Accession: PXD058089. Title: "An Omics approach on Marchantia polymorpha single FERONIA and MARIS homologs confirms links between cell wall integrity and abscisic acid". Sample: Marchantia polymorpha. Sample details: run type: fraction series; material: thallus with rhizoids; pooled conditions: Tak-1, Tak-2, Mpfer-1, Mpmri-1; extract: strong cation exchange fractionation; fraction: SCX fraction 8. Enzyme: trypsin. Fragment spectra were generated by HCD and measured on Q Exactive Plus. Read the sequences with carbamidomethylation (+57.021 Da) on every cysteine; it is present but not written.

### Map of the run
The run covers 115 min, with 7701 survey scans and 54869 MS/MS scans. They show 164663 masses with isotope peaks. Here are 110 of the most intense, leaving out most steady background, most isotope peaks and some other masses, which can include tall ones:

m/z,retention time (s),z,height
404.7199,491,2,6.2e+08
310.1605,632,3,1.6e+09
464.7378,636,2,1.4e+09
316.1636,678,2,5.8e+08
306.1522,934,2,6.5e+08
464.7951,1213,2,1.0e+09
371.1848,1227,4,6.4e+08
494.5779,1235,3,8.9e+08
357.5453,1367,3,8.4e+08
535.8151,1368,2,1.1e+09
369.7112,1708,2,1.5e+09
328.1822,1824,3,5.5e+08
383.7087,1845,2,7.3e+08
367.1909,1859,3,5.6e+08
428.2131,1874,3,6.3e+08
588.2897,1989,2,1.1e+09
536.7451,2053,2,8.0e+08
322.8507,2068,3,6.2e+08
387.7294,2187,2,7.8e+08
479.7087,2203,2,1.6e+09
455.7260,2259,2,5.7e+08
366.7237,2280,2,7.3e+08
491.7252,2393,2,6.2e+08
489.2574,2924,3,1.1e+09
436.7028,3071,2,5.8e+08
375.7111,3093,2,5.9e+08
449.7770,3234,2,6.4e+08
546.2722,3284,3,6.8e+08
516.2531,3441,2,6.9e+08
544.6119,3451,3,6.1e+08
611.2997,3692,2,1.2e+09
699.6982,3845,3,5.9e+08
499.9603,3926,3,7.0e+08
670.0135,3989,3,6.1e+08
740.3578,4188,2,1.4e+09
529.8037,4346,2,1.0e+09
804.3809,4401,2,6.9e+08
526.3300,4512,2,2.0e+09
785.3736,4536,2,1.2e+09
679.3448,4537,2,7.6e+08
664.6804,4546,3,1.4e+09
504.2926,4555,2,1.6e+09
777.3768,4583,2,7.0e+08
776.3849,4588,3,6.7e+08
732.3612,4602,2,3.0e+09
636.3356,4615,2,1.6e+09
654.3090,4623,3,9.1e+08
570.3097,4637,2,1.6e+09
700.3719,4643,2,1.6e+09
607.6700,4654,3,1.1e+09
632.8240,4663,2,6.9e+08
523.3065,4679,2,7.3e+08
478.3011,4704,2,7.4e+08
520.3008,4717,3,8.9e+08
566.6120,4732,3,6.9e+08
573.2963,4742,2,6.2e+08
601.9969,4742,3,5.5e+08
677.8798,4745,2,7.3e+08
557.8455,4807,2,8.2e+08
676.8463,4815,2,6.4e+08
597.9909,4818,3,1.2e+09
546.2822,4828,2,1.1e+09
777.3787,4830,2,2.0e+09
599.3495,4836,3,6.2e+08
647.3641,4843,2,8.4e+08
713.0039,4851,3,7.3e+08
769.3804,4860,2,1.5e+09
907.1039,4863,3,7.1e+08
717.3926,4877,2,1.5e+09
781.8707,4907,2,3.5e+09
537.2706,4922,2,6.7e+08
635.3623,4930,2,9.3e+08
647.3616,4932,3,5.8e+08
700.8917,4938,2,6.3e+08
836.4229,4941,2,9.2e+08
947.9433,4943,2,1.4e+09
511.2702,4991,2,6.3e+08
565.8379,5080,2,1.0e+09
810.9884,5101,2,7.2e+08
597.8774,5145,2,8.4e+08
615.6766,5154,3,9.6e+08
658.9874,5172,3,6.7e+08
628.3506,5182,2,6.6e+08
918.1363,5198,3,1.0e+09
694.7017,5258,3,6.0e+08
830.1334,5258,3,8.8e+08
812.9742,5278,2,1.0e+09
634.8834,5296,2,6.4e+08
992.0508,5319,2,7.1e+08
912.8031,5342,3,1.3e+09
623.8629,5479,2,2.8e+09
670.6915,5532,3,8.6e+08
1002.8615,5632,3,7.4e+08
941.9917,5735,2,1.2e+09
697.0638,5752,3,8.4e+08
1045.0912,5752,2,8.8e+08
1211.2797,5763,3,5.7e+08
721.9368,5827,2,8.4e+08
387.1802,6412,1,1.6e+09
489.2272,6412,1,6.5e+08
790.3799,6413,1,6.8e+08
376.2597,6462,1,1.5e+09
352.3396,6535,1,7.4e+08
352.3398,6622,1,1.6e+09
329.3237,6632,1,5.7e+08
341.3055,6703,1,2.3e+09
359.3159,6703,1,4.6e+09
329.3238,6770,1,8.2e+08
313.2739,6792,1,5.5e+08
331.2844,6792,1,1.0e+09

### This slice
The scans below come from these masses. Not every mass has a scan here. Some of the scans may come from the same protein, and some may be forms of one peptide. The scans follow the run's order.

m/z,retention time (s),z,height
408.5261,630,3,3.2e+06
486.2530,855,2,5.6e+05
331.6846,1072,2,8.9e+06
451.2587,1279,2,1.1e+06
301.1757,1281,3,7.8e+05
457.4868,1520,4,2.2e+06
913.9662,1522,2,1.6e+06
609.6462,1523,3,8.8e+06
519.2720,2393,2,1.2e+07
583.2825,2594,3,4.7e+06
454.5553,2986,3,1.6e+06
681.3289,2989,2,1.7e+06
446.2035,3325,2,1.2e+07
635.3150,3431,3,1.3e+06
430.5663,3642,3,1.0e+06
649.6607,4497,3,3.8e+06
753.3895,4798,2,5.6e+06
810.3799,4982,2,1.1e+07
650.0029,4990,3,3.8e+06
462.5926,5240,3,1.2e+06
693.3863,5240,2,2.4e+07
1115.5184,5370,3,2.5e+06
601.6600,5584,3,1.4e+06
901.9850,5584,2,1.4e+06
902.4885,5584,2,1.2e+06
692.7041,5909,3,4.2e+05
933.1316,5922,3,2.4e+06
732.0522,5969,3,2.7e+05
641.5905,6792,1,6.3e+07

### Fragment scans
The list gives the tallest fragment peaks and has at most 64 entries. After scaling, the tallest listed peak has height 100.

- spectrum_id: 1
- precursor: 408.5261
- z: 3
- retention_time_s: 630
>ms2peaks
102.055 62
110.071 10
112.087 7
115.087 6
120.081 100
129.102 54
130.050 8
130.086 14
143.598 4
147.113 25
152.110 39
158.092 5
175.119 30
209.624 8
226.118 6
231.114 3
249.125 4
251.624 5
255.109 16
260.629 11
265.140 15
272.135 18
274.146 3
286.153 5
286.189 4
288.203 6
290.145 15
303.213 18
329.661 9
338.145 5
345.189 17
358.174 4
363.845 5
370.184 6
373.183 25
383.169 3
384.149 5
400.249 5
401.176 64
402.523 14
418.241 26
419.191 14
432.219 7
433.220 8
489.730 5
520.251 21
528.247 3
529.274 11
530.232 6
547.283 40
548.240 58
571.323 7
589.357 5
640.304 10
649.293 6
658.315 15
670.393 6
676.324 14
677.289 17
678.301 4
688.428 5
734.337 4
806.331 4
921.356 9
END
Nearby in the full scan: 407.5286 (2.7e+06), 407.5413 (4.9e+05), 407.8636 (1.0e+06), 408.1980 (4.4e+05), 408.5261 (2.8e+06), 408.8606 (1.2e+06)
Peak annotations: 102.055 is imm. E | 112.087 is imm. R-NH3 | 120.081 is imm. F | 129.102 is y1-H2O | 130.086 is y1-NH3 | 143.598 is y2-NH3++ | 147.113 is y1 | 152.110 is y2++ | 209.624 is y3++ | 255.109 is b2-NH3 | 265.140 is y4-H2O++ | 272.135 is b2 | 274.146 is y4++ | 286.153 is internal-RE | 286.189 is y2-NH3 | 303.213 is y2 | 329.661 is y5-H2O++ | 370.184 is y8+++ | 373.183 is a3 | 383.169 is b3-H2O | 384.149 is b3-NH3 | 401.176 is b3 | 402.523 is p-H2O+++ | 418.241 is y3 | 433.220 is internal-REF | 520.251 is a4 | 529.274 is y4-H2O | 530.232 is b4-H2O | 547.283 is y4 | 548.240 is b4 | 649.293 is a5 | 658.315 is y5-H2O | 676.324 is y5 | 677.289 is b5 | 806.331 is b6 | 921.356 is b7
Match: DREFEEDRK, probability 99%

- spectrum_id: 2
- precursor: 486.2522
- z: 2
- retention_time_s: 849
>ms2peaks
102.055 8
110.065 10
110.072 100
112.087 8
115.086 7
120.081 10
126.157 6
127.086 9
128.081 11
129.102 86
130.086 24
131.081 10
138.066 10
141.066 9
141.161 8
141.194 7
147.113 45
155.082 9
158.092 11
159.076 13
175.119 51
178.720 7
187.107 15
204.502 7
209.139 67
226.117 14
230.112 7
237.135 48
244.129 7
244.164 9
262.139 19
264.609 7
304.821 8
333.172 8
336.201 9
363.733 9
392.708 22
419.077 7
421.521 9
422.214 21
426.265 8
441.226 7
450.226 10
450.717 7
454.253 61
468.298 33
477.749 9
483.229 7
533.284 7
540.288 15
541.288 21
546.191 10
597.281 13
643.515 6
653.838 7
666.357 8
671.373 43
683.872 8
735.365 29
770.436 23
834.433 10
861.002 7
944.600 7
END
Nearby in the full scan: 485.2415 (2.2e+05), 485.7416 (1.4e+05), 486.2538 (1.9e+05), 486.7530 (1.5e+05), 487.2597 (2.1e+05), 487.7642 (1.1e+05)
Peak annotations: 110.072 is imm. H | 129.102 is y1-H2O | 130.086 is y1-NH3 | 147.113 is y1 | 209.139 is a2 | 237.135 is b2 | 244.129 is y2-H2O | 262.139 is y2 | 336.201 is b3 | 454.253 is p-CH4SO++ | 483.229 is b4 | 533.284 is b5-CH4SO | 597.281 is b5 | 671.373 is y6-CH4SO | 735.365 is y6 | 770.436 is y7-CH4SO | 834.433 is y7
Match: HVVM[+15.9949]NLDK, probability 99%

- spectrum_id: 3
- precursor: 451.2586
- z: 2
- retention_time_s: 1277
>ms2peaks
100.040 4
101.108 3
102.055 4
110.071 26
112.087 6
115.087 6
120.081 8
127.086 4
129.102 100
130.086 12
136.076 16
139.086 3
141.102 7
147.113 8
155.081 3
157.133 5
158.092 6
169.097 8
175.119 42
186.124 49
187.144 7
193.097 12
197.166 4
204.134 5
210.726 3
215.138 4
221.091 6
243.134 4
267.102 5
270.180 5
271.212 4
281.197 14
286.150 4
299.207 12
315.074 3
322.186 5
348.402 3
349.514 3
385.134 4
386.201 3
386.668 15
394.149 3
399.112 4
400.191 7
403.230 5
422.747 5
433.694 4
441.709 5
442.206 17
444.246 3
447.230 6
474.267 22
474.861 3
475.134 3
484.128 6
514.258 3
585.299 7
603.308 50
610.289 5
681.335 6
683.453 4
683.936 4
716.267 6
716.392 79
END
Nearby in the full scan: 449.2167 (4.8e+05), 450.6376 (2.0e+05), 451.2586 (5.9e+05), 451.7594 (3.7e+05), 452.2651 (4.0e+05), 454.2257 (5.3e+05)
Peak annotations: 101.108 is imm. K | 102.055 is imm. E | 112.087 is imm. R-NH3 | 158.092 is y1-NH3 | 169.097 is b2-NH3 | 175.119 is y1 | 186.124 is b2 | 215.138 is internal-IE-CO | 243.134 is internal-IE | 271.212 is a3 | 281.197 is b3-H2O | 299.207 is b3 | 386.201 is y3-NH3 | 403.230 is y3 | 422.747 is y7++ | 474.267 is y4 | 585.299 is y5-H2O | 603.308 is y5 | 716.392 is y6
Match: GKIEALDR, probability 95%

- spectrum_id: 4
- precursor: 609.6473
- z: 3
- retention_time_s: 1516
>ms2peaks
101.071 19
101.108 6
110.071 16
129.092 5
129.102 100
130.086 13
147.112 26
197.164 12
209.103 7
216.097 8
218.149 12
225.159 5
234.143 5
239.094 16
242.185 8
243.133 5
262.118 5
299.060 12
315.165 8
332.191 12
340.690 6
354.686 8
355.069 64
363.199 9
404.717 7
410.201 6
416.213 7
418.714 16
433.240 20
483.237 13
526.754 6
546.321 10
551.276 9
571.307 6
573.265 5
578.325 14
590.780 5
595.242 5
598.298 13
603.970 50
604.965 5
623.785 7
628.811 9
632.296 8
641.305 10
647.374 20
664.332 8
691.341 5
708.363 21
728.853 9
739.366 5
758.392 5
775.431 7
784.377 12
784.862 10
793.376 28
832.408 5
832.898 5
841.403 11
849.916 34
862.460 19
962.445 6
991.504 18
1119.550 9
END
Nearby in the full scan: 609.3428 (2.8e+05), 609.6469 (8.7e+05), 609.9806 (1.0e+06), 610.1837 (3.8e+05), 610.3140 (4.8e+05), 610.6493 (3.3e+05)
Peak annotations: 101.071 is imm. Q | 101.108 is a1 | 110.071 is imm. H | 129.102 is y1-H2O | 130.086 is y1-NH3 | 147.112 is y1 | 209.103 is internal-AH | 216.097 is internal-SQ | 218.149 is y2 | 225.159 is b2-NH3 | 242.185 is b2 | 243.133 is internal-LE | 315.165 is y3-NH3 | 332.191 is y3 | 354.686 is b6++ | 410.201 is b7-NH3++ | 416.213 is y4-NH3 | 418.714 is b7++ | 433.240 is y4 | 483.237 is b8++ | 526.754 is b9++ | 546.321 is y5 | 551.276 is y10-H2O++ | 571.307 is b5 | 590.780 is b10++ | 603.970 is p-NH3+++ | 628.811 is y11++ | 632.296 is b11-H2O++ | 641.305 is b11++ | 647.374 is y6 | 664.332 is y12++ | 691.341 is b6-NH3 | 708.363 is b6 | 728.853 is y13++ | 739.366 is b13-H2O++ | 758.392 is y7-NH3 | 775.431 is y7 | 784.377 is y14-H2O++ | 784.862 is y14-NH3++ | 793.376 is y14++ | 832.408 is b15-NH3++ | 841.403 is y15-NH3++ | 849.916 is y15++ | 862.460 is y8 | 991.504 is y9 | 1119.550 is y10
Match: KLEEAHQESQTLTNAK, probability 99%

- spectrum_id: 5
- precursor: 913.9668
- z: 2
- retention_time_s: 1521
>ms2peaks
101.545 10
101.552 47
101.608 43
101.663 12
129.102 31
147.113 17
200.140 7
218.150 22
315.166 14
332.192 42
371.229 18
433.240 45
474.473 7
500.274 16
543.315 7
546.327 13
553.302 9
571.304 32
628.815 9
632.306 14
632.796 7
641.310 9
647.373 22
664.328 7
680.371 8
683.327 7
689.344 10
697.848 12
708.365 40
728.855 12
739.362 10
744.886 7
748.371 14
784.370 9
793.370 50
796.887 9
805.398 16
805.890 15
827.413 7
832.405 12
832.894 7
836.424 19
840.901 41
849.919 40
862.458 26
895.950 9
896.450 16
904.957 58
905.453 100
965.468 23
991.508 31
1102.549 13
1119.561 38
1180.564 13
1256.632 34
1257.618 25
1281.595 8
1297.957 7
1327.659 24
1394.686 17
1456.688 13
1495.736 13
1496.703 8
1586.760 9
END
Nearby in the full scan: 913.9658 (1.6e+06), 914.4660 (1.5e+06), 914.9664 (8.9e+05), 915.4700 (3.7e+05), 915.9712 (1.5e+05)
The same neutral mass as scan 4, at another charge and at about the same time. Shared peaks include that scan's y8, y9, y10, y11++, y12++, y13++, y14++ and y15++.
Peak annotations: 129.102 is y1-H2O | 147.113 is y1 | 200.140 is y2-H2O | 218.150 is y2 | 315.166 is y3-NH3 | 332.192 is y3 | 371.229 is b3 | 433.240 is y4 | 500.274 is b4 | 543.315 is a5 | 546.327 is y5 | 553.302 is b5-H2O | 571.304 is b5 | 628.815 is y11++ | 632.306 is b11-H2O++ | 632.796 is b11-NH3++ | 641.310 is b11++ | 647.373 is y6 | 664.328 is y12++ | 680.371 is a6 | 697.848 is b12++ | 708.365 is b6 | 728.855 is y13++ | 739.362 is b13-H2O++ | 748.371 is b13++ | 784.370 is y14-H2O++ | 793.370 is y14++ | 796.887 is b14-NH3++ | 805.398 is b14++ | 832.405 is b15-NH3++ | 836.424 is b7 | 849.919 is y15++ | 862.458 is y8 | 904.957 is p-H2O++ | 905.453 is p-NH3++ | 965.468 is b8 | 991.508 is y9 | 1102.549 is y10-NH3 | 1119.561 is y10 | 1180.564 is b10 | 1256.632 is y11 | 1281.595 is b11 | 1327.659 is y12 | 1394.686 is b12 | 1456.688 is y13 | 1495.736 is b13
Match: KLEEAHQESQTLTNAK, probability 99%

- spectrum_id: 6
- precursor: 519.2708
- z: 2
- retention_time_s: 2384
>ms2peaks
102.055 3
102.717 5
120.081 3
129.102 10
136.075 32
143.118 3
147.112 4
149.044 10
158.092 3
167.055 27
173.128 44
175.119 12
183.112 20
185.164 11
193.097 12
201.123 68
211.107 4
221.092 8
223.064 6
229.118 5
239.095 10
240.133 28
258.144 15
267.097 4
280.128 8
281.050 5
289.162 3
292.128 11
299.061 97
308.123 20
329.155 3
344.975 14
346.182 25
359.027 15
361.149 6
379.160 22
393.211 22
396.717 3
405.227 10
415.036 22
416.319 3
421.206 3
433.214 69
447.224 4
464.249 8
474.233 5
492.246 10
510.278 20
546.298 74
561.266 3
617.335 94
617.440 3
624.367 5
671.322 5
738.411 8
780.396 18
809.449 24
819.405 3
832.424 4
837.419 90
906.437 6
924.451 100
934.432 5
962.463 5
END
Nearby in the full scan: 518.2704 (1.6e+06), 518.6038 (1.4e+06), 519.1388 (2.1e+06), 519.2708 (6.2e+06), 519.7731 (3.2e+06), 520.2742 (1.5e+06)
Peak annotations: 136.075 is imm. Y | 158.092 is y1-NH3 | 173.128 is a2 | 175.119 is y1 | 183.112 is b2-H2O | 193.097 is internal-GY-CO | 201.123 is b2 | 221.092 is internal-GY | 240.133 is b3-H2O | 258.144 is b3 | 289.162 is y3 | 292.128 is internal-GYA | 308.123 is internal-SGY | 329.155 is y4-NH3 | 346.182 is y4 | 379.160 is internal-SGYA | 393.211 is a4 | 421.206 is b4 | 433.214 is y5 | 464.249 is a5 | 474.233 is b5-H2O | 492.246 is b5 | 546.298 is y6 | 617.335 is y7 | 780.396 is y8 | 819.405 is y9-H2O | 837.419 is y9 | 906.437 is y10-H2O | 924.451 is y10
Match: ISGYALSGGGR, probability 99%

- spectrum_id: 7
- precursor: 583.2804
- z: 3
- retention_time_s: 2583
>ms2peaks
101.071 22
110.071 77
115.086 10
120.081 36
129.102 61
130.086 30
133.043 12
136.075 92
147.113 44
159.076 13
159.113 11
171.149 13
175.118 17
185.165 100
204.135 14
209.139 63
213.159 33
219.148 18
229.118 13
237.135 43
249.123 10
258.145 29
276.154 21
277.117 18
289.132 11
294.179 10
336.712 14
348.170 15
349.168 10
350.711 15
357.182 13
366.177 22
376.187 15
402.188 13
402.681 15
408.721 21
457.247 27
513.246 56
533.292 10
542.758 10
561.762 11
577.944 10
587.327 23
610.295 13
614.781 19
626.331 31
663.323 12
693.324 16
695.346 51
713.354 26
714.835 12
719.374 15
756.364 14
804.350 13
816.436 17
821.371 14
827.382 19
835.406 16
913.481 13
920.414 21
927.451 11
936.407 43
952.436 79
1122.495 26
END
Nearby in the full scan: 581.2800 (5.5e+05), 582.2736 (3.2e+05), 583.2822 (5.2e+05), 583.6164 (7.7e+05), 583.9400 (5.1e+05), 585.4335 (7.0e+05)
Peak annotations: 101.071 is imm. Q | 110.071 is imm. H | 120.081 is imm. F | 129.102 is y1-H2O | 130.086 is y1-NH3 | 133.043 is imm. C(cam) | 147.113 is y1 | 209.139 is a2 | 229.118 is internal-VE | 237.135 is b2 | 249.123 is internal-EF-CO | 258.145 is y2-H2O | 276.154 is y2 | 277.117 is internal-EF | 289.132 is internal-CK | 348.170 is b3-H2O | 357.182 is b6++ | 366.177 is b3 | 376.187 is internal-VEF | 402.188 is y6-H2O++ | 402.681 is y6-NH3++ | 513.246 is b4 | 533.292 is y4 | 561.762 is y9++ | 626.331 is b5 | 663.323 is b11-H2O++ | 693.324 is y5 | 695.346 is b6-H2O | 713.354 is b6 | 756.364 is y12++ | 804.350 is y6-NH3 | 821.371 is y6 | 927.451 is b8 | 936.407 is y7 | 1122.495 is y9
Match: HVEFISVDQCKEEK, probability 99%

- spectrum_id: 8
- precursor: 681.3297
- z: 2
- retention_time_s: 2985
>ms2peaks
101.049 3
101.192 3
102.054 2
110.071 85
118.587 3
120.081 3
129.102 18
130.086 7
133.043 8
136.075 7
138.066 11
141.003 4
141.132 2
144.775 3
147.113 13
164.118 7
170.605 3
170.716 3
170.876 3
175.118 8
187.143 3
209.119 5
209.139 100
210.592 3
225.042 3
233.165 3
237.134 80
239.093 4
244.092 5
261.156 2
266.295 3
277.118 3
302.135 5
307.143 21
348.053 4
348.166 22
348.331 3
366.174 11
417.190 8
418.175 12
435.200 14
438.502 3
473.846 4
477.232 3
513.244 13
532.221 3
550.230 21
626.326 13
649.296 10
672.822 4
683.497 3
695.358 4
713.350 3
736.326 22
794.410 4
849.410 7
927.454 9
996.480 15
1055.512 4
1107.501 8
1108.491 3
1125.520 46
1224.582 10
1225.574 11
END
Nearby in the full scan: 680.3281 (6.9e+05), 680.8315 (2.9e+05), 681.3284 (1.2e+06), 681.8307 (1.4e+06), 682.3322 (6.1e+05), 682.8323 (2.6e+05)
Compared with scan 7, this peptide measures about 386.17 Da lighter. The peaks in common include that scan's b2, b3, b4, b5, b8 and y1. Moved by the same mass: scan 7's y5 to 307.143 (y2 here), y6 to 435.200 (y3 here), y7 to 550.230 (y4 here), y9 to 736.326 (y6 here).
Peak annotations: 102.054 is imm. E | 110.071 is imm. H | 120.081 is imm. F | 129.102 is y1-H2O | 130.086 is y1-NH3 | 133.043 is imm. C(cam) | 147.113 is y1 | 209.139 is a2 | 237.134 is b2 | 244.092 is internal-DQ | 277.118 is internal-EF | 302.135 is internal-SVD | 307.143 is y2 | 348.166 is b3-H2O | 366.174 is b3 | 417.190 is y3-H2O | 418.175 is y3-NH3 | 435.200 is y3 | 477.232 is internal-EFIS | 513.244 is b4 | 532.221 is y4-H2O | 550.230 is y4 | 626.326 is b5 | 649.296 is y5 | 672.822 is p-NH3++ | 736.326 is y6 | 794.410 is b7-H2O | 849.410 is y7 | 927.454 is b8 | 996.480 is y8 | 1055.512 is b9 | 1107.501 is y9-H2O | 1108.491 is y9-NH3 | 1125.520 is y9 | 1224.582 is y10
Match: HVEFISVDQCK, probability 99%

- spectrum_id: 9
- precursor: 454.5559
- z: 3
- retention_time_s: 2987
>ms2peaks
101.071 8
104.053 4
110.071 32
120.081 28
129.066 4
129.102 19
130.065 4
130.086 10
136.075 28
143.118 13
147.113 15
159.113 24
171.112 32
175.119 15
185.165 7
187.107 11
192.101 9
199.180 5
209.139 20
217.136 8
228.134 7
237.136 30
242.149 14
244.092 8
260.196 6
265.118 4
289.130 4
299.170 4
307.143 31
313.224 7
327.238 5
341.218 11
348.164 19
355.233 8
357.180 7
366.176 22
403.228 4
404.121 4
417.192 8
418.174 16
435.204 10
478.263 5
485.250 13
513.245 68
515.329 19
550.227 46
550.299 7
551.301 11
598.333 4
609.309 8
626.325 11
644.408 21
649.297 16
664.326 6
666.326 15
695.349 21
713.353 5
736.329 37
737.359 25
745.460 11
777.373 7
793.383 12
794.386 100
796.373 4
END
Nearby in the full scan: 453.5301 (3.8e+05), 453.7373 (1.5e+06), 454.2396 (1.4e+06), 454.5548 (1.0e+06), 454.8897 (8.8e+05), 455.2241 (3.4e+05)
The same neutral mass as scan 8, at another charge and at about the same time. Shared peaks include that scan's b4, b5, y1, y2, y3, y4, y5 and y6.
Peak annotations: 101.071 is imm. Q | 110.071 is imm. H | 120.081 is imm. F | 129.102 is y1-H2O | 130.086 is y1-NH3 | 147.113 is y1 | 159.113 is internal-SV-CO | 187.107 is internal-SV | 209.139 is a2 | 237.136 is b2 | 244.092 is internal-DQ | 289.130 is y2-H2O | 307.143 is y2 | 348.164 is b3-H2O | 357.180 is b6++ | 366.176 is b3 | 404.121 is internal-DQC | 417.192 is y3-H2O | 418.174 is y3-NH3 | 435.204 is y3 | 485.250 is a4 | 513.245 is b4 | 550.227 is y4 | 598.333 is a5 | 626.325 is b5 | 649.297 is y5 | 695.349 is b6-H2O | 713.353 is b6 | 736.329 is y6
Match: HVEFISVDQCK, probability 99%
Further peaks fit a co-eluting peptide: LGADFVER/2 at m/z 453.74, with 171.112 is b2 | 175.119 is y1 | 242.149 is b3 | 403.228 is y3 | 550.299 is y4 | 793.383 is y7

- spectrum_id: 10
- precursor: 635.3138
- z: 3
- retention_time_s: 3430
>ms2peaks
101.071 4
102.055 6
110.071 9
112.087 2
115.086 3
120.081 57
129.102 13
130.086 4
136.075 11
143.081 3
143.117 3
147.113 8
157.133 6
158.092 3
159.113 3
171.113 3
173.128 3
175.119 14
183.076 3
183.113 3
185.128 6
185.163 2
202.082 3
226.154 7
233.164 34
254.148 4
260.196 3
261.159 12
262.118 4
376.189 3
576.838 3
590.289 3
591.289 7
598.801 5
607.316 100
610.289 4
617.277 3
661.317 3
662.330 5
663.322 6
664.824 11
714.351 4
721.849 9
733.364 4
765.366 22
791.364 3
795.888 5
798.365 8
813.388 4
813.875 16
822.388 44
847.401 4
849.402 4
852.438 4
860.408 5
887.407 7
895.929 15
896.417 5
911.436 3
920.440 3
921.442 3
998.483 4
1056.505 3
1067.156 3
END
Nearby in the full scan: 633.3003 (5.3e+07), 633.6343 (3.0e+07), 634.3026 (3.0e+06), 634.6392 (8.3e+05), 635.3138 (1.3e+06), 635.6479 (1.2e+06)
Peak annotations: 101.071 is imm. Q | 102.055 is imm. E | 112.087 is imm. R-NH3 | 120.081 is imm. F | 158.092 is y1-NH3 | 175.119 is y1 | 202.082 is internal-NS | 233.164 is a2 | 261.159 is b2 | 262.118 is internal-FN | 598.801 is y10-NH3++ | 607.316 is y10++ | 664.824 is y11++ | 721.849 is y12++ | 765.366 is y13++ | 813.388 is y14-H2O++ | 813.875 is y14-NH3++ | 822.388 is y14++ | 887.407 is y15-NH3++ | 895.929 is y15++
Match: LFNSNDPNVEQDVTRR, probability 90%

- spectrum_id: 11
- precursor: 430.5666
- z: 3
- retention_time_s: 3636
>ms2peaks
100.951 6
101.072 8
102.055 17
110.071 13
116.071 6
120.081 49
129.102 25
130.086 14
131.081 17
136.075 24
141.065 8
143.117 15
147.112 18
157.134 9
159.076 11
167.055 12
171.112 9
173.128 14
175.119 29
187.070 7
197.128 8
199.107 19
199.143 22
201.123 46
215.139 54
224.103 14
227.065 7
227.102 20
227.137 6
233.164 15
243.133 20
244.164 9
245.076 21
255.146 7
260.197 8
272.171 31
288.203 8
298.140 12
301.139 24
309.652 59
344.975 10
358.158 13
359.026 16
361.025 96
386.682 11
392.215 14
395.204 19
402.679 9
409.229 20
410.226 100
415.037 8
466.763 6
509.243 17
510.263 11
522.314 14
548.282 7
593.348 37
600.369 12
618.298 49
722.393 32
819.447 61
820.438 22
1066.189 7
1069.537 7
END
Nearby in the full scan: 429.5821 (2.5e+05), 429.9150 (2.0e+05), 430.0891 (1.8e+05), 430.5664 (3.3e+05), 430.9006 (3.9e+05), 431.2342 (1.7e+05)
Peak annotations: 102.055 is imm. E | 110.071 is imm. H | 175.119 is y1 | 215.139 is a2 | 243.133 is b2 | 255.146 is y2-NH3 | 272.171 is y2 | 298.140 is internal-PEA | 358.158 is b3 | 409.229 is y3 | 410.226 is y7++ | 466.763 is y8++ | 522.314 is y4 | 548.282 is internal-PEALH | 593.348 is y5 | 722.393 is y6 | 819.447 is y7
Match: LEDLPEALHPR, probability 99%

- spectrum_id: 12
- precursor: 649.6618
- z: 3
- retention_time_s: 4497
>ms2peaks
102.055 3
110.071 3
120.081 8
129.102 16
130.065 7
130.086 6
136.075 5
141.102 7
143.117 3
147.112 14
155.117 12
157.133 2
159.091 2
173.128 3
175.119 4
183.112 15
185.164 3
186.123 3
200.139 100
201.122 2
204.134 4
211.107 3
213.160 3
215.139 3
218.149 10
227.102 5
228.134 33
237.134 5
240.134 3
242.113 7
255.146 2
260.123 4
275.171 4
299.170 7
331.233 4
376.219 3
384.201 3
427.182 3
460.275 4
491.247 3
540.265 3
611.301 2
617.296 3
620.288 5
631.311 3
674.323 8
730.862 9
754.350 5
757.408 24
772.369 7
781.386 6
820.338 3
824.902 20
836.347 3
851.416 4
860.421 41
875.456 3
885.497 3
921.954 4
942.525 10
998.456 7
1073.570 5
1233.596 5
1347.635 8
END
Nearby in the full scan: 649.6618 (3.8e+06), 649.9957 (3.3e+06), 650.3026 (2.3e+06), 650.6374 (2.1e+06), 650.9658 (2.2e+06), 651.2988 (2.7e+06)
Peak annotations: 102.055 is imm. E | 129.102 is y1-H2O | 130.086 is y1-NH3 | 147.112 is y1 | 186.123 is internal-GK | 200.139 is a2 | 201.122 is y2-NH3 | 211.107 is b2-NH3 | 215.139 is internal-TL | 218.149 is y2 | 228.134 is b2 | 242.113 is internal-AST-H2O | 260.123 is internal-AST | 299.170 is b3 | 331.233 is y3 | 427.182 is internal-PAEE | 460.275 is y4 | 540.265 is internal-PAEEL | 611.301 is internal-PAEELA | 617.296 is y11++ | 674.323 is y12++ | 730.862 is y13++ | 757.408 is y7 | 781.386 is y14++ | 824.902 is y15++ | 851.416 is y16-H2O++ | 860.421 is y16++ | 885.497 is y8 | 942.525 is y9 | 1073.570 is y10 | 1233.596 is y11 | 1347.635 is y12
Match: NIASTLNCMGKPAEELAK, probability 99%

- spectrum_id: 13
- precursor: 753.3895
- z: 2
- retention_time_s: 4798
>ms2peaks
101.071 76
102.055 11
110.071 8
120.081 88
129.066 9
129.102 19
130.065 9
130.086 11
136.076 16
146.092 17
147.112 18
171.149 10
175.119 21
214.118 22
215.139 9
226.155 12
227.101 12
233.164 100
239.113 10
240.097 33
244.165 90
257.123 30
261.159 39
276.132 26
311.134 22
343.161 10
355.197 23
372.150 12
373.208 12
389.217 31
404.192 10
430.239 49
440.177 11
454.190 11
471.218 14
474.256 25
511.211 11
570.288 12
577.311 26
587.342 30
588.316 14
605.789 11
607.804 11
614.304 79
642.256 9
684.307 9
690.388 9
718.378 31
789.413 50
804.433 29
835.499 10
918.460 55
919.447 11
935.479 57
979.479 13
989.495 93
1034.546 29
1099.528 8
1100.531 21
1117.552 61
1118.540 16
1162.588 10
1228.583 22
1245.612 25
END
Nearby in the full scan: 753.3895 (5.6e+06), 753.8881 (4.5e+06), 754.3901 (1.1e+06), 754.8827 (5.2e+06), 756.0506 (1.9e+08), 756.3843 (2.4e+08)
Peak annotations: 101.071 is imm. Q | 102.055 is imm. E | 120.081 is imm. F | 129.102 is y1-H2O | 130.086 is y1-NH3 | 147.112 is y1 | 215.139 is internal-LT | 226.155 is y2-H2O | 227.101 is internal-EP | 233.164 is a2 | 244.165 is y2 | 257.123 is internal-QQ | 261.159 is b2 | 276.132 is internal-FQ | 355.197 is y3-H2O | 373.208 is y3 | 389.217 is b3 | 404.192 is internal-FQQ | 474.256 is y4 | 587.342 is y5 | 588.316 is b5 | 614.304 is y11-H2O++ | 718.378 is y6 | 789.413 is y7 | 918.460 is y8 | 989.495 is y9 | 1100.531 is y10-NH3 | 1117.552 is y10 | 1228.583 is y11-NH3 | 1245.612 is y11
Match: LFQQAEAMLTEPK, probability 99%

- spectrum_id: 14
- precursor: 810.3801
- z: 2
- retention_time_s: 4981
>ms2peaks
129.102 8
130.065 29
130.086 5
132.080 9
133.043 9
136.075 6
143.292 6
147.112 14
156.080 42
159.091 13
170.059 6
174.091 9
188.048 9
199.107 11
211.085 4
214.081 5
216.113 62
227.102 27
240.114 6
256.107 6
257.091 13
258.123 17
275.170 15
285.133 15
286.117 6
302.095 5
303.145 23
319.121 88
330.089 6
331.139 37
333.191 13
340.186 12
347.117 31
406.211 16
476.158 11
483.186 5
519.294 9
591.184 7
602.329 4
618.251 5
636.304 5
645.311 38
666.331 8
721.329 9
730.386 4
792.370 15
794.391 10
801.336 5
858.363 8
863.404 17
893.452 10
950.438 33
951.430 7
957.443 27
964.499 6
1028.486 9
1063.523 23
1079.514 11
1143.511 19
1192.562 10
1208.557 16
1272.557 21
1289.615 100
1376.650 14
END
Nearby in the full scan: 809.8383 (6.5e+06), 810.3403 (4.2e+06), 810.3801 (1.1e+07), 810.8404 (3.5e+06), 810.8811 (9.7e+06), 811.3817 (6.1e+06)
Peak annotations: none made
Match: unknown

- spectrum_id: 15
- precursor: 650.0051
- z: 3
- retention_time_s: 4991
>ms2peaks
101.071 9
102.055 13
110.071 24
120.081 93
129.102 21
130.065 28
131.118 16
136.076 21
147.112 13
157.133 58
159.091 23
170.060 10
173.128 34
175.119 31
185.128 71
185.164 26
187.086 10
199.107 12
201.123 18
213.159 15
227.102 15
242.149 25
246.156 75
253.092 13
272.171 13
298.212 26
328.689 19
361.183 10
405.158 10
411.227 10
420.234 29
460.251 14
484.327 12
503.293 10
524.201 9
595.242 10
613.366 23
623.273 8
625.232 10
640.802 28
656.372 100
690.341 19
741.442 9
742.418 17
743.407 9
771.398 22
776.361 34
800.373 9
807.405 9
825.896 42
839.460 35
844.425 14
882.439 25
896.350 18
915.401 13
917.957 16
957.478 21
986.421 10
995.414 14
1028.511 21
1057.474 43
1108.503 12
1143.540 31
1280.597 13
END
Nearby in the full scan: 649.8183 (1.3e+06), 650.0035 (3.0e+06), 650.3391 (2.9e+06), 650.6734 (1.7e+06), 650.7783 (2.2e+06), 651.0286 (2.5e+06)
Peak annotations: 110.071 is imm. H | 157.133 is a2 | 159.091 is imm. W | 175.119 is y1 | 185.128 is b2 | 185.164 is internal-IV-CO | 213.159 is internal-IV | 246.156 is y2 | 253.092 is internal-HD | 298.212 is b3 | 328.689 is y6++ | 361.183 is y3 | 460.251 is y4 | 640.802 is y11++ | 656.372 is y6 | 690.341 is y12++ | 771.398 is y7 | 776.361 is y14++ | 825.896 is y15++ | 882.439 is y16++ | 917.957 is y17++ | 957.478 is y8 | 1028.511 is y9 | 1143.540 is y10 | 1280.597 is y11
Match: LAIVGDVHDAWDPVVDAR, probability 99%

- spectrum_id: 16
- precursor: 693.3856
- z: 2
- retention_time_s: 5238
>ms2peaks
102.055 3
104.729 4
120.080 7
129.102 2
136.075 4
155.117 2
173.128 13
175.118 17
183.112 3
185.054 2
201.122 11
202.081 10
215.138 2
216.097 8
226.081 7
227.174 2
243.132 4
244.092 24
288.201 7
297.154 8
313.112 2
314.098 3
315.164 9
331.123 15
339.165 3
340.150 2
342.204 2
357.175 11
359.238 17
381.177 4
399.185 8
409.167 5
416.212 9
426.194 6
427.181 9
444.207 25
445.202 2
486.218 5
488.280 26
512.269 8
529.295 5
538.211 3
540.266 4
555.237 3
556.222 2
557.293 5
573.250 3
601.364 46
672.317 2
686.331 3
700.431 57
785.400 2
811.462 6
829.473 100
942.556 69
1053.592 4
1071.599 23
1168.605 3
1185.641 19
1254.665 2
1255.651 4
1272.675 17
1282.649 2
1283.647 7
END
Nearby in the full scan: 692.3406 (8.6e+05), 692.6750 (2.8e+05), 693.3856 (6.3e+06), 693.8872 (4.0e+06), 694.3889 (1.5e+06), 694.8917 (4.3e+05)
Peak annotations: 102.055 is imm. E | 173.128 is a2 | 175.118 is y1 | 183.112 is b2-H2O | 201.122 is b2 | 202.081 is internal-SN | 215.138 is internal-EL-CO | 216.097 is internal-NE-CO | 226.081 is internal-NE-H2O | 243.132 is internal-EL | 244.092 is internal-NE | 288.201 is y2 | 297.154 is b3-H2O | 313.112 is internal-SNE-H2O | 315.164 is b3 | 331.123 is internal-SNE | 339.165 is internal-NEL-H2O | 342.204 is y6-NH3++ | 357.175 is internal-NEL | 359.238 is y3 | 416.212 is a4 | 426.194 is b4-H2O | 427.181 is b4-NH3 | 444.207 is b4 | 486.218 is internal-NELE | 488.280 is y4 | 529.295 is a5 | 540.266 is b5-NH3 | 557.293 is b5 | 601.364 is y5 | 686.331 is b6 | 700.431 is y6 | 785.400 is b7 | 811.462 is y7-H2O | 829.473 is y7 | 942.556 is y8 | 1053.592 is y9-H2O | 1071.599 is y9 | 1168.605 is y10-NH3 | 1185.641 is y10 | 1254.665 is y11-H2O | 1255.651 is y11-NH3 | 1272.675 is y11
Match: LSNELEVLEALR, probability 99%

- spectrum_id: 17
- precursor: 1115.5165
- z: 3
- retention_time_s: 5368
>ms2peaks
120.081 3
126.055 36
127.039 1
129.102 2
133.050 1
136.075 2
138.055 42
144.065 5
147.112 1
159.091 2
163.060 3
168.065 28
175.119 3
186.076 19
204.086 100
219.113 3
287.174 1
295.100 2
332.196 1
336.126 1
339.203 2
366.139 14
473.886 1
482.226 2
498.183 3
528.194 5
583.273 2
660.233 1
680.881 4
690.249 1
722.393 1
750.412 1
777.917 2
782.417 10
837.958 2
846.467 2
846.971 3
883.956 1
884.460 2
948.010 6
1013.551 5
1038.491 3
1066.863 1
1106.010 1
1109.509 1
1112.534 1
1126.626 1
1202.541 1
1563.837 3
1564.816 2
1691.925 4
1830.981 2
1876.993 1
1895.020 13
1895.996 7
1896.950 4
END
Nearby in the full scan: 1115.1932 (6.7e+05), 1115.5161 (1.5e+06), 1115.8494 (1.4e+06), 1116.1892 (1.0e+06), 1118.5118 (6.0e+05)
Peak annotations: none made
Match: no peptide assigned

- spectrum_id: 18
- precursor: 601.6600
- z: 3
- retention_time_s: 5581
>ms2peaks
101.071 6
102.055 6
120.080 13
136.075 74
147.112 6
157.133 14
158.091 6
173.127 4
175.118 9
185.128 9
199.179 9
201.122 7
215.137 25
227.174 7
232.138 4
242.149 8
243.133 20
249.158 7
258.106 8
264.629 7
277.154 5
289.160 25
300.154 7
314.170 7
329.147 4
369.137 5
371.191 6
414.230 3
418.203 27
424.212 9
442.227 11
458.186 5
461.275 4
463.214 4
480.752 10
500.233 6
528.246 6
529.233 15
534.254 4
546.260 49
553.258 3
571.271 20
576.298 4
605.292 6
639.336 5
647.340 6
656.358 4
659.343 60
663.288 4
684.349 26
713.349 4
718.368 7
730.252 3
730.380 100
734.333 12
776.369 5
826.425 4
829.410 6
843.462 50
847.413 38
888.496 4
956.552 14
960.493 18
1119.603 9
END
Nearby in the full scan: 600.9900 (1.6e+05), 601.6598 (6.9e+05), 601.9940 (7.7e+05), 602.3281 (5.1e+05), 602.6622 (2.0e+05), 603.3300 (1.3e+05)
Peak annotations: 101.071 is imm. Q | 102.055 is imm. E | 136.075 is imm. Y | 157.133 is internal-AL-CO | 158.091 is y1-NH3 | 175.118 is y1 | 185.128 is internal-AL | 199.179 is internal-LI-CO | 215.137 is a2 | 227.174 is internal-LI | 232.138 is y2 | 242.149 is internal-LQ | 243.133 is b2 | 249.158 is internal-LY-CO | 258.106 is internal-QE | 264.629 is y5-H2O++ | 277.154 is internal-LY | 289.160 is y3 | 300.154 is internal-DAL | 314.170 is b3 | 329.147 is internal-AADA | 371.191 is internal-LQE | 418.203 is y4 | 442.227 is internal-ALQE | 461.275 is internal-ALYL | 463.214 is internal-DALY | 500.233 is b5 | 528.246 is y5-H2O | 529.233 is y5-NH3 | 546.260 is y5 | 553.258 is b6-H2O | 571.271 is b6 | 656.358 is a7 | 659.343 is y6 | 684.349 is b7 | 713.349 is y7-NH3 | 730.380 is y7 | 829.410 is b8-H2O | 843.462 is y8 | 847.413 is b8 | 956.552 is y9 | 960.493 is b9 | 1119.603 is y10
Match: IEAADALYLIALQEGGR, probability 99%

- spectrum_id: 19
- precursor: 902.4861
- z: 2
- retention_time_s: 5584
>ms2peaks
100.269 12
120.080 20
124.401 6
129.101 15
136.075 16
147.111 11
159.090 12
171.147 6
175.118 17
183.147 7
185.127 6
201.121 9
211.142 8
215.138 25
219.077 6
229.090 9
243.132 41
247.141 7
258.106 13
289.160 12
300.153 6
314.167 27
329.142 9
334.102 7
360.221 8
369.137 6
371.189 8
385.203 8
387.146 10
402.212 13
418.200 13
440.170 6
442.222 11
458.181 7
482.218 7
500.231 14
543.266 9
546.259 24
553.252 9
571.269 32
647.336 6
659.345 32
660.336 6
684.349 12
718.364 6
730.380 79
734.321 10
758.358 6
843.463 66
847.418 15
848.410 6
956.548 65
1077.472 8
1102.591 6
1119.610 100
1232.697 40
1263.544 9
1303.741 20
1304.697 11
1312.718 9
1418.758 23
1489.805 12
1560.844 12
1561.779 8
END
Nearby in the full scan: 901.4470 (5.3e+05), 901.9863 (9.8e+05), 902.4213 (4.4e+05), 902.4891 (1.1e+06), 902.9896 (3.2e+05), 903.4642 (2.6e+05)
Peak annotations: 136.075 is imm. Y | 175.118 is y1 | 185.127 is internal-AL | 215.138 is a2 | 243.132 is b2 | 258.106 is internal-QE | 289.160 is y3 | 300.153 is internal-DAL | 314.167 is b3 | 329.142 is internal-AADA | 371.189 is internal-LQE | 385.203 is b4 | 387.146 is internal-EAAD | 418.200 is y4 | 482.218 is b5-H2O | 500.231 is b5 | 546.259 is y5 | 553.252 is b6-H2O | 571.269 is b6 | 659.345 is y6 | 684.349 is b7 | 730.380 is y7 | 843.463 is y8 | 847.418 is b8 | 956.548 is y9 | 1102.591 is y10-NH3 | 1119.610 is y10 | 1232.697 is y11 | 1303.741 is y12 | 1418.758 is y13 | 1489.805 is y14 | 1560.844 is y15
Match: IEAADALYLIALQEGGR as its M+1 isotope, probability 99%

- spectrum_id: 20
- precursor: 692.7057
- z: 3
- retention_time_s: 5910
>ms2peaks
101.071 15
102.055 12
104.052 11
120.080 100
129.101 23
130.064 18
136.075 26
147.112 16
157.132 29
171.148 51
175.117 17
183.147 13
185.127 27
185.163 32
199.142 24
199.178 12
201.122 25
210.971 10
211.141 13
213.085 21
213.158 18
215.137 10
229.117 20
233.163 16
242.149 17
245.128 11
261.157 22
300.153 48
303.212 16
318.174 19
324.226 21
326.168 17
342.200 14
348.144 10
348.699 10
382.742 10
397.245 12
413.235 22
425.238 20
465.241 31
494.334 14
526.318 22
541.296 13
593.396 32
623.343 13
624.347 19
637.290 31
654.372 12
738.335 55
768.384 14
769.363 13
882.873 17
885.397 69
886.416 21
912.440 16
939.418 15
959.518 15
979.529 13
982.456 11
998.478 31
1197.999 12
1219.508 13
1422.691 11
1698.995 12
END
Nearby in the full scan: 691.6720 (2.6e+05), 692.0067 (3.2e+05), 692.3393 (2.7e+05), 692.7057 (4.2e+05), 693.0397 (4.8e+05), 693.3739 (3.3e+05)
Peak annotations: 101.071 is imm. Q | 120.080 is imm. F | 129.101 is y1-H2O | 147.112 is y1 | 157.132 is a2 | 185.127 is b2 | 185.163 is internal-LV-CO | 201.122 is internal-LD-CO | 213.085 is internal-PD | 213.158 is internal-LV | 229.117 is internal-LD | 242.149 is internal-LQ | 261.157 is y2 | 300.153 is b3 | 318.174 is y3 | 326.168 is internal-PDL | 342.200 is internal-LDL | 413.235 is b4 | 425.238 is internal-PDLV | 465.241 is y4 | 526.318 is b5 | 637.290 is y6 | 654.372 is b6 | 738.335 is y7 | 885.397 is y8 | 979.529 is b9 | 998.478 is y9
Match: ALDLLQPDLVLFTGDFGNK, probability 99%

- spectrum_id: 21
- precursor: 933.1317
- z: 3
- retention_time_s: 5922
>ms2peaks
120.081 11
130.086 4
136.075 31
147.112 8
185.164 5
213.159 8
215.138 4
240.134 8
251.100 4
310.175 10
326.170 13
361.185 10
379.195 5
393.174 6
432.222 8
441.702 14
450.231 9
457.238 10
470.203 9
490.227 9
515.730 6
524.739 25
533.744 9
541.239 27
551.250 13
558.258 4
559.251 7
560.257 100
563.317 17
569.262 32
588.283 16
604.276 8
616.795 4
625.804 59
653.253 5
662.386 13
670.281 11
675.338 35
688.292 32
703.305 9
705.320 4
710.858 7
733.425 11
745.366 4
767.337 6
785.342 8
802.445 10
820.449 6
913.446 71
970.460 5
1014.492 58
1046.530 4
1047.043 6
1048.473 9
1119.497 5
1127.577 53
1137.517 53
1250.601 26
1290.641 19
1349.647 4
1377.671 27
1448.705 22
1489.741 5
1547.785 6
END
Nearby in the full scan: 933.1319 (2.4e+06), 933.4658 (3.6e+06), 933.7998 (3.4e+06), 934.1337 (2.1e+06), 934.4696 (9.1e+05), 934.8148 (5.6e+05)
Peak annotations: 120.081 is imm. F | 130.086 is y1-NH3 | 136.075 is imm. Y | 147.112 is y1 | 185.164 is internal-LV-CO | 213.159 is internal-LV | 215.138 is internal-IT | 251.100 is internal-SY | 310.175 is y2 | 326.170 is internal-PID | 379.195 is internal-PPPS | 450.231 is internal-PPPSA | 470.203 is b4-H2O | 541.239 is b5-H2O | 559.251 is b5 | 563.317 is internal-PPPSAL | 588.283 is y4 | 604.276 is internal-PIDMF | 670.281 is b6-H2O | 688.292 is b6 | 703.305 is y5 | 767.337 is b7-H2O | 785.342 is b7 | 913.446 is y7 | 1014.492 is y8 | 1047.043 is y19-NH3++ | 1048.473 is b10-H2O | 1119.497 is b11-H2O | 1127.577 is y9 | 1137.517 is b11 | 1250.601 is b12 | 1290.641 is y10 | 1377.671 is y11 | 1448.705 is y12 | 1547.785 is y13
Match: EPFNAEPPPSALVASYITPIDMFYK, probability 95%

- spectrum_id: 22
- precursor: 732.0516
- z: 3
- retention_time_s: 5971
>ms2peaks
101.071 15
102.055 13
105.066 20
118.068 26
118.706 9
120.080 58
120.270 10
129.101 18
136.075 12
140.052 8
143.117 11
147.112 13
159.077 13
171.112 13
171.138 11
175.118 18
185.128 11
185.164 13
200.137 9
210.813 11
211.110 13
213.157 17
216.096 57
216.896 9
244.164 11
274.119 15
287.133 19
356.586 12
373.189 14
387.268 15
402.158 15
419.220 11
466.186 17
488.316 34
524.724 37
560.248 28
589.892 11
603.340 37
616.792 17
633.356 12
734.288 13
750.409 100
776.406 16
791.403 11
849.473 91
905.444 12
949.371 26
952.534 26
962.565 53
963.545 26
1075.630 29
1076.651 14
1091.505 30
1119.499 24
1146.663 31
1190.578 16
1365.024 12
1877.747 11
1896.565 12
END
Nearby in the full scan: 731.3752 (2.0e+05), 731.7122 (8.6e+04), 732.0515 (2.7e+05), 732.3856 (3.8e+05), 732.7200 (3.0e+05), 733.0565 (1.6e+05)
Peak annotations: 101.071 is imm. Q | 120.080 is imm. F | 143.117 is internal-VA-CO | 159.077 is internal-AS | 171.112 is internal-VA | 175.118 is y1 | 185.128 is internal-AL | 185.164 is internal-LV-CO | 213.157 is internal-LV | 216.096 is b2 | 287.133 is b3 | 387.268 is y3 | 488.316 is y4 | 603.340 is y5 | 734.288 is b8 | 750.409 is y6 | 849.473 is y7 | 949.371 is b10 | 962.565 is y8 | 1075.630 is y9 | 1119.499 is b12 | 1146.663 is y10
Match: SQASSDSASQVALLVFDTVLR, probability 99%

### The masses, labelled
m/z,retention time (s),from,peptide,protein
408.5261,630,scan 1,DREFEEDRK,RING-type E3 ubiquitin transferase (A0A176W8I2)
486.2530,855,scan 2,HVVM[+15.9949]NLDK,Glycosyltransferase 61 catalytic domain-containing protein (A0A176WSZ8)
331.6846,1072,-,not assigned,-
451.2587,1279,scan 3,GKIEALDR,t-SNARE coiled-coil homology domain-containing protein (A0A176VLB9)
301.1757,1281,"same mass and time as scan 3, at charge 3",GKIEALDR,t-SNARE coiled-coil homology domain-containing protein (A0A176VLB9)
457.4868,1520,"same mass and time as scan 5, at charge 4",KLEEAHQESQTLTNAK,t-SNARE coiled-coil homology domain-containing protein (A0A176VLB9)
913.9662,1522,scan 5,KLEEAHQESQTLTNAK,t-SNARE coiled-coil homology domain-containing protein (A0A176VLB9)
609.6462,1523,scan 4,KLEEAHQESQTLTNAK,t-SNARE coiled-coil homology domain-containing protein (A0A176VLB9)
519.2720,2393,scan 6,ISGYALSGGGR,Sulfite oxidase (A0A176VCV4)
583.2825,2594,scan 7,HVEFISVDQCKEEK,Sulfite oxidase (A0A176VCV4)
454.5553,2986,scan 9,HVEFISVDQCK,Sulfite oxidase (A0A176VCV4)
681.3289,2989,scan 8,HVEFISVDQCK,Sulfite oxidase (A0A176VCV4)
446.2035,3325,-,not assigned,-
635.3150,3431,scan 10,LFNSNDPNVEQDVTRR,RING-type E3 ubiquitin transferase (A0A176W8I2)
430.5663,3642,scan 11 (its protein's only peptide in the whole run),LEDLPEALHPR,Virilizer N-terminal domain-containing protein (A0A176WF42) (rests on one peptide)
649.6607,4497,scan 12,NIASTLNCMGKPAEELAK,Glycosyltransferase 61 catalytic domain-containing protein (A0A176WSZ8)
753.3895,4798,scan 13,LFQQAEAMLTEPK,RING-type E3 ubiquitin transferase (A0A176W8I2)
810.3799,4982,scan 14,not assigned,-
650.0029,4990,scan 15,LAIVGDVHDAWDPVVDAR,Calcineurin-like phosphoesterase domain-containing protein (A0AAF6BEE2)
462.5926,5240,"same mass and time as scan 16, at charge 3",LSNELEVLEALR,Glycosyltransferase 61 catalytic domain-containing protein (A0A176WSZ8)
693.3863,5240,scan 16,LSNELEVLEALR,Glycosyltransferase 61 catalytic domain-containing protein (A0A176WSZ8)
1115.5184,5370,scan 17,not assigned,-
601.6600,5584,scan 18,IEAADALYLIALQEGGR,Protein HGH1 homolog (A0A176VKY6)
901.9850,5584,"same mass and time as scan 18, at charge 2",IEAADALYLIALQEGGR,Protein HGH1 homolog (A0A176VKY6)
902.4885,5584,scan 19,IEAADALYLIALQEGGR as its M+1 isotope,Protein HGH1 homolog (A0A176VKY6)
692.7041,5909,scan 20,ALDLLQPDLVLFTGDFGNK,Calcineurin-like phosphoesterase domain-containing protein (A0AAF6BEE2)
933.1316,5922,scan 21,EPFNAEPPPSALVASYITPIDMFYK,Sulfite oxidase (A0A176VCV4)
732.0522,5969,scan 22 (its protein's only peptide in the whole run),SQASSDSASQVALLVFDTVLR,OVATE domain-containing protein (A0A176VRN0) (rests on one peptide)
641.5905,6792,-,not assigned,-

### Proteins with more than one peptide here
- Scans 1, 10 and 13: 3 peptides of RING-type E3 ubiquitin transferase (AXG93_115s1570, A0A176W8I2). These scans cover residues 79-91, 160-175 and 305-313 of its 327 residues.
- Scans 2, 12 and 16: 3 peptides of Glycosyltransferase 61 catalytic domain-containing protein (AXG93_1154s1270, A0A176WSZ8). These scans cover residues 126-133, 311-328 and 394-405 of its 527 residues.
- Scans 3, 4 and 5: 2 peptides of t-SNARE coiled-coil homology domain-containing protein (AXG93_1160s1150, A0A176VLB9). These scans cover residues 191-206 and 231-238 of its 435 residues.
- Scans 6, 7, 8, 9 and 21: 4 peptides of Sulfite oxidase (AXG93_4101s1180, A0A176VCV4). These scans cover residues 26-50, 154-167 and 287-297 of its 479 residues.
- Scans 15 and 20: 2 peptides of Calcineurin-like phosphoesterase domain-containing protein (Mp_5g03050, A0AAF6BEE2). These scans cover residues 75-111 of its 396 residues.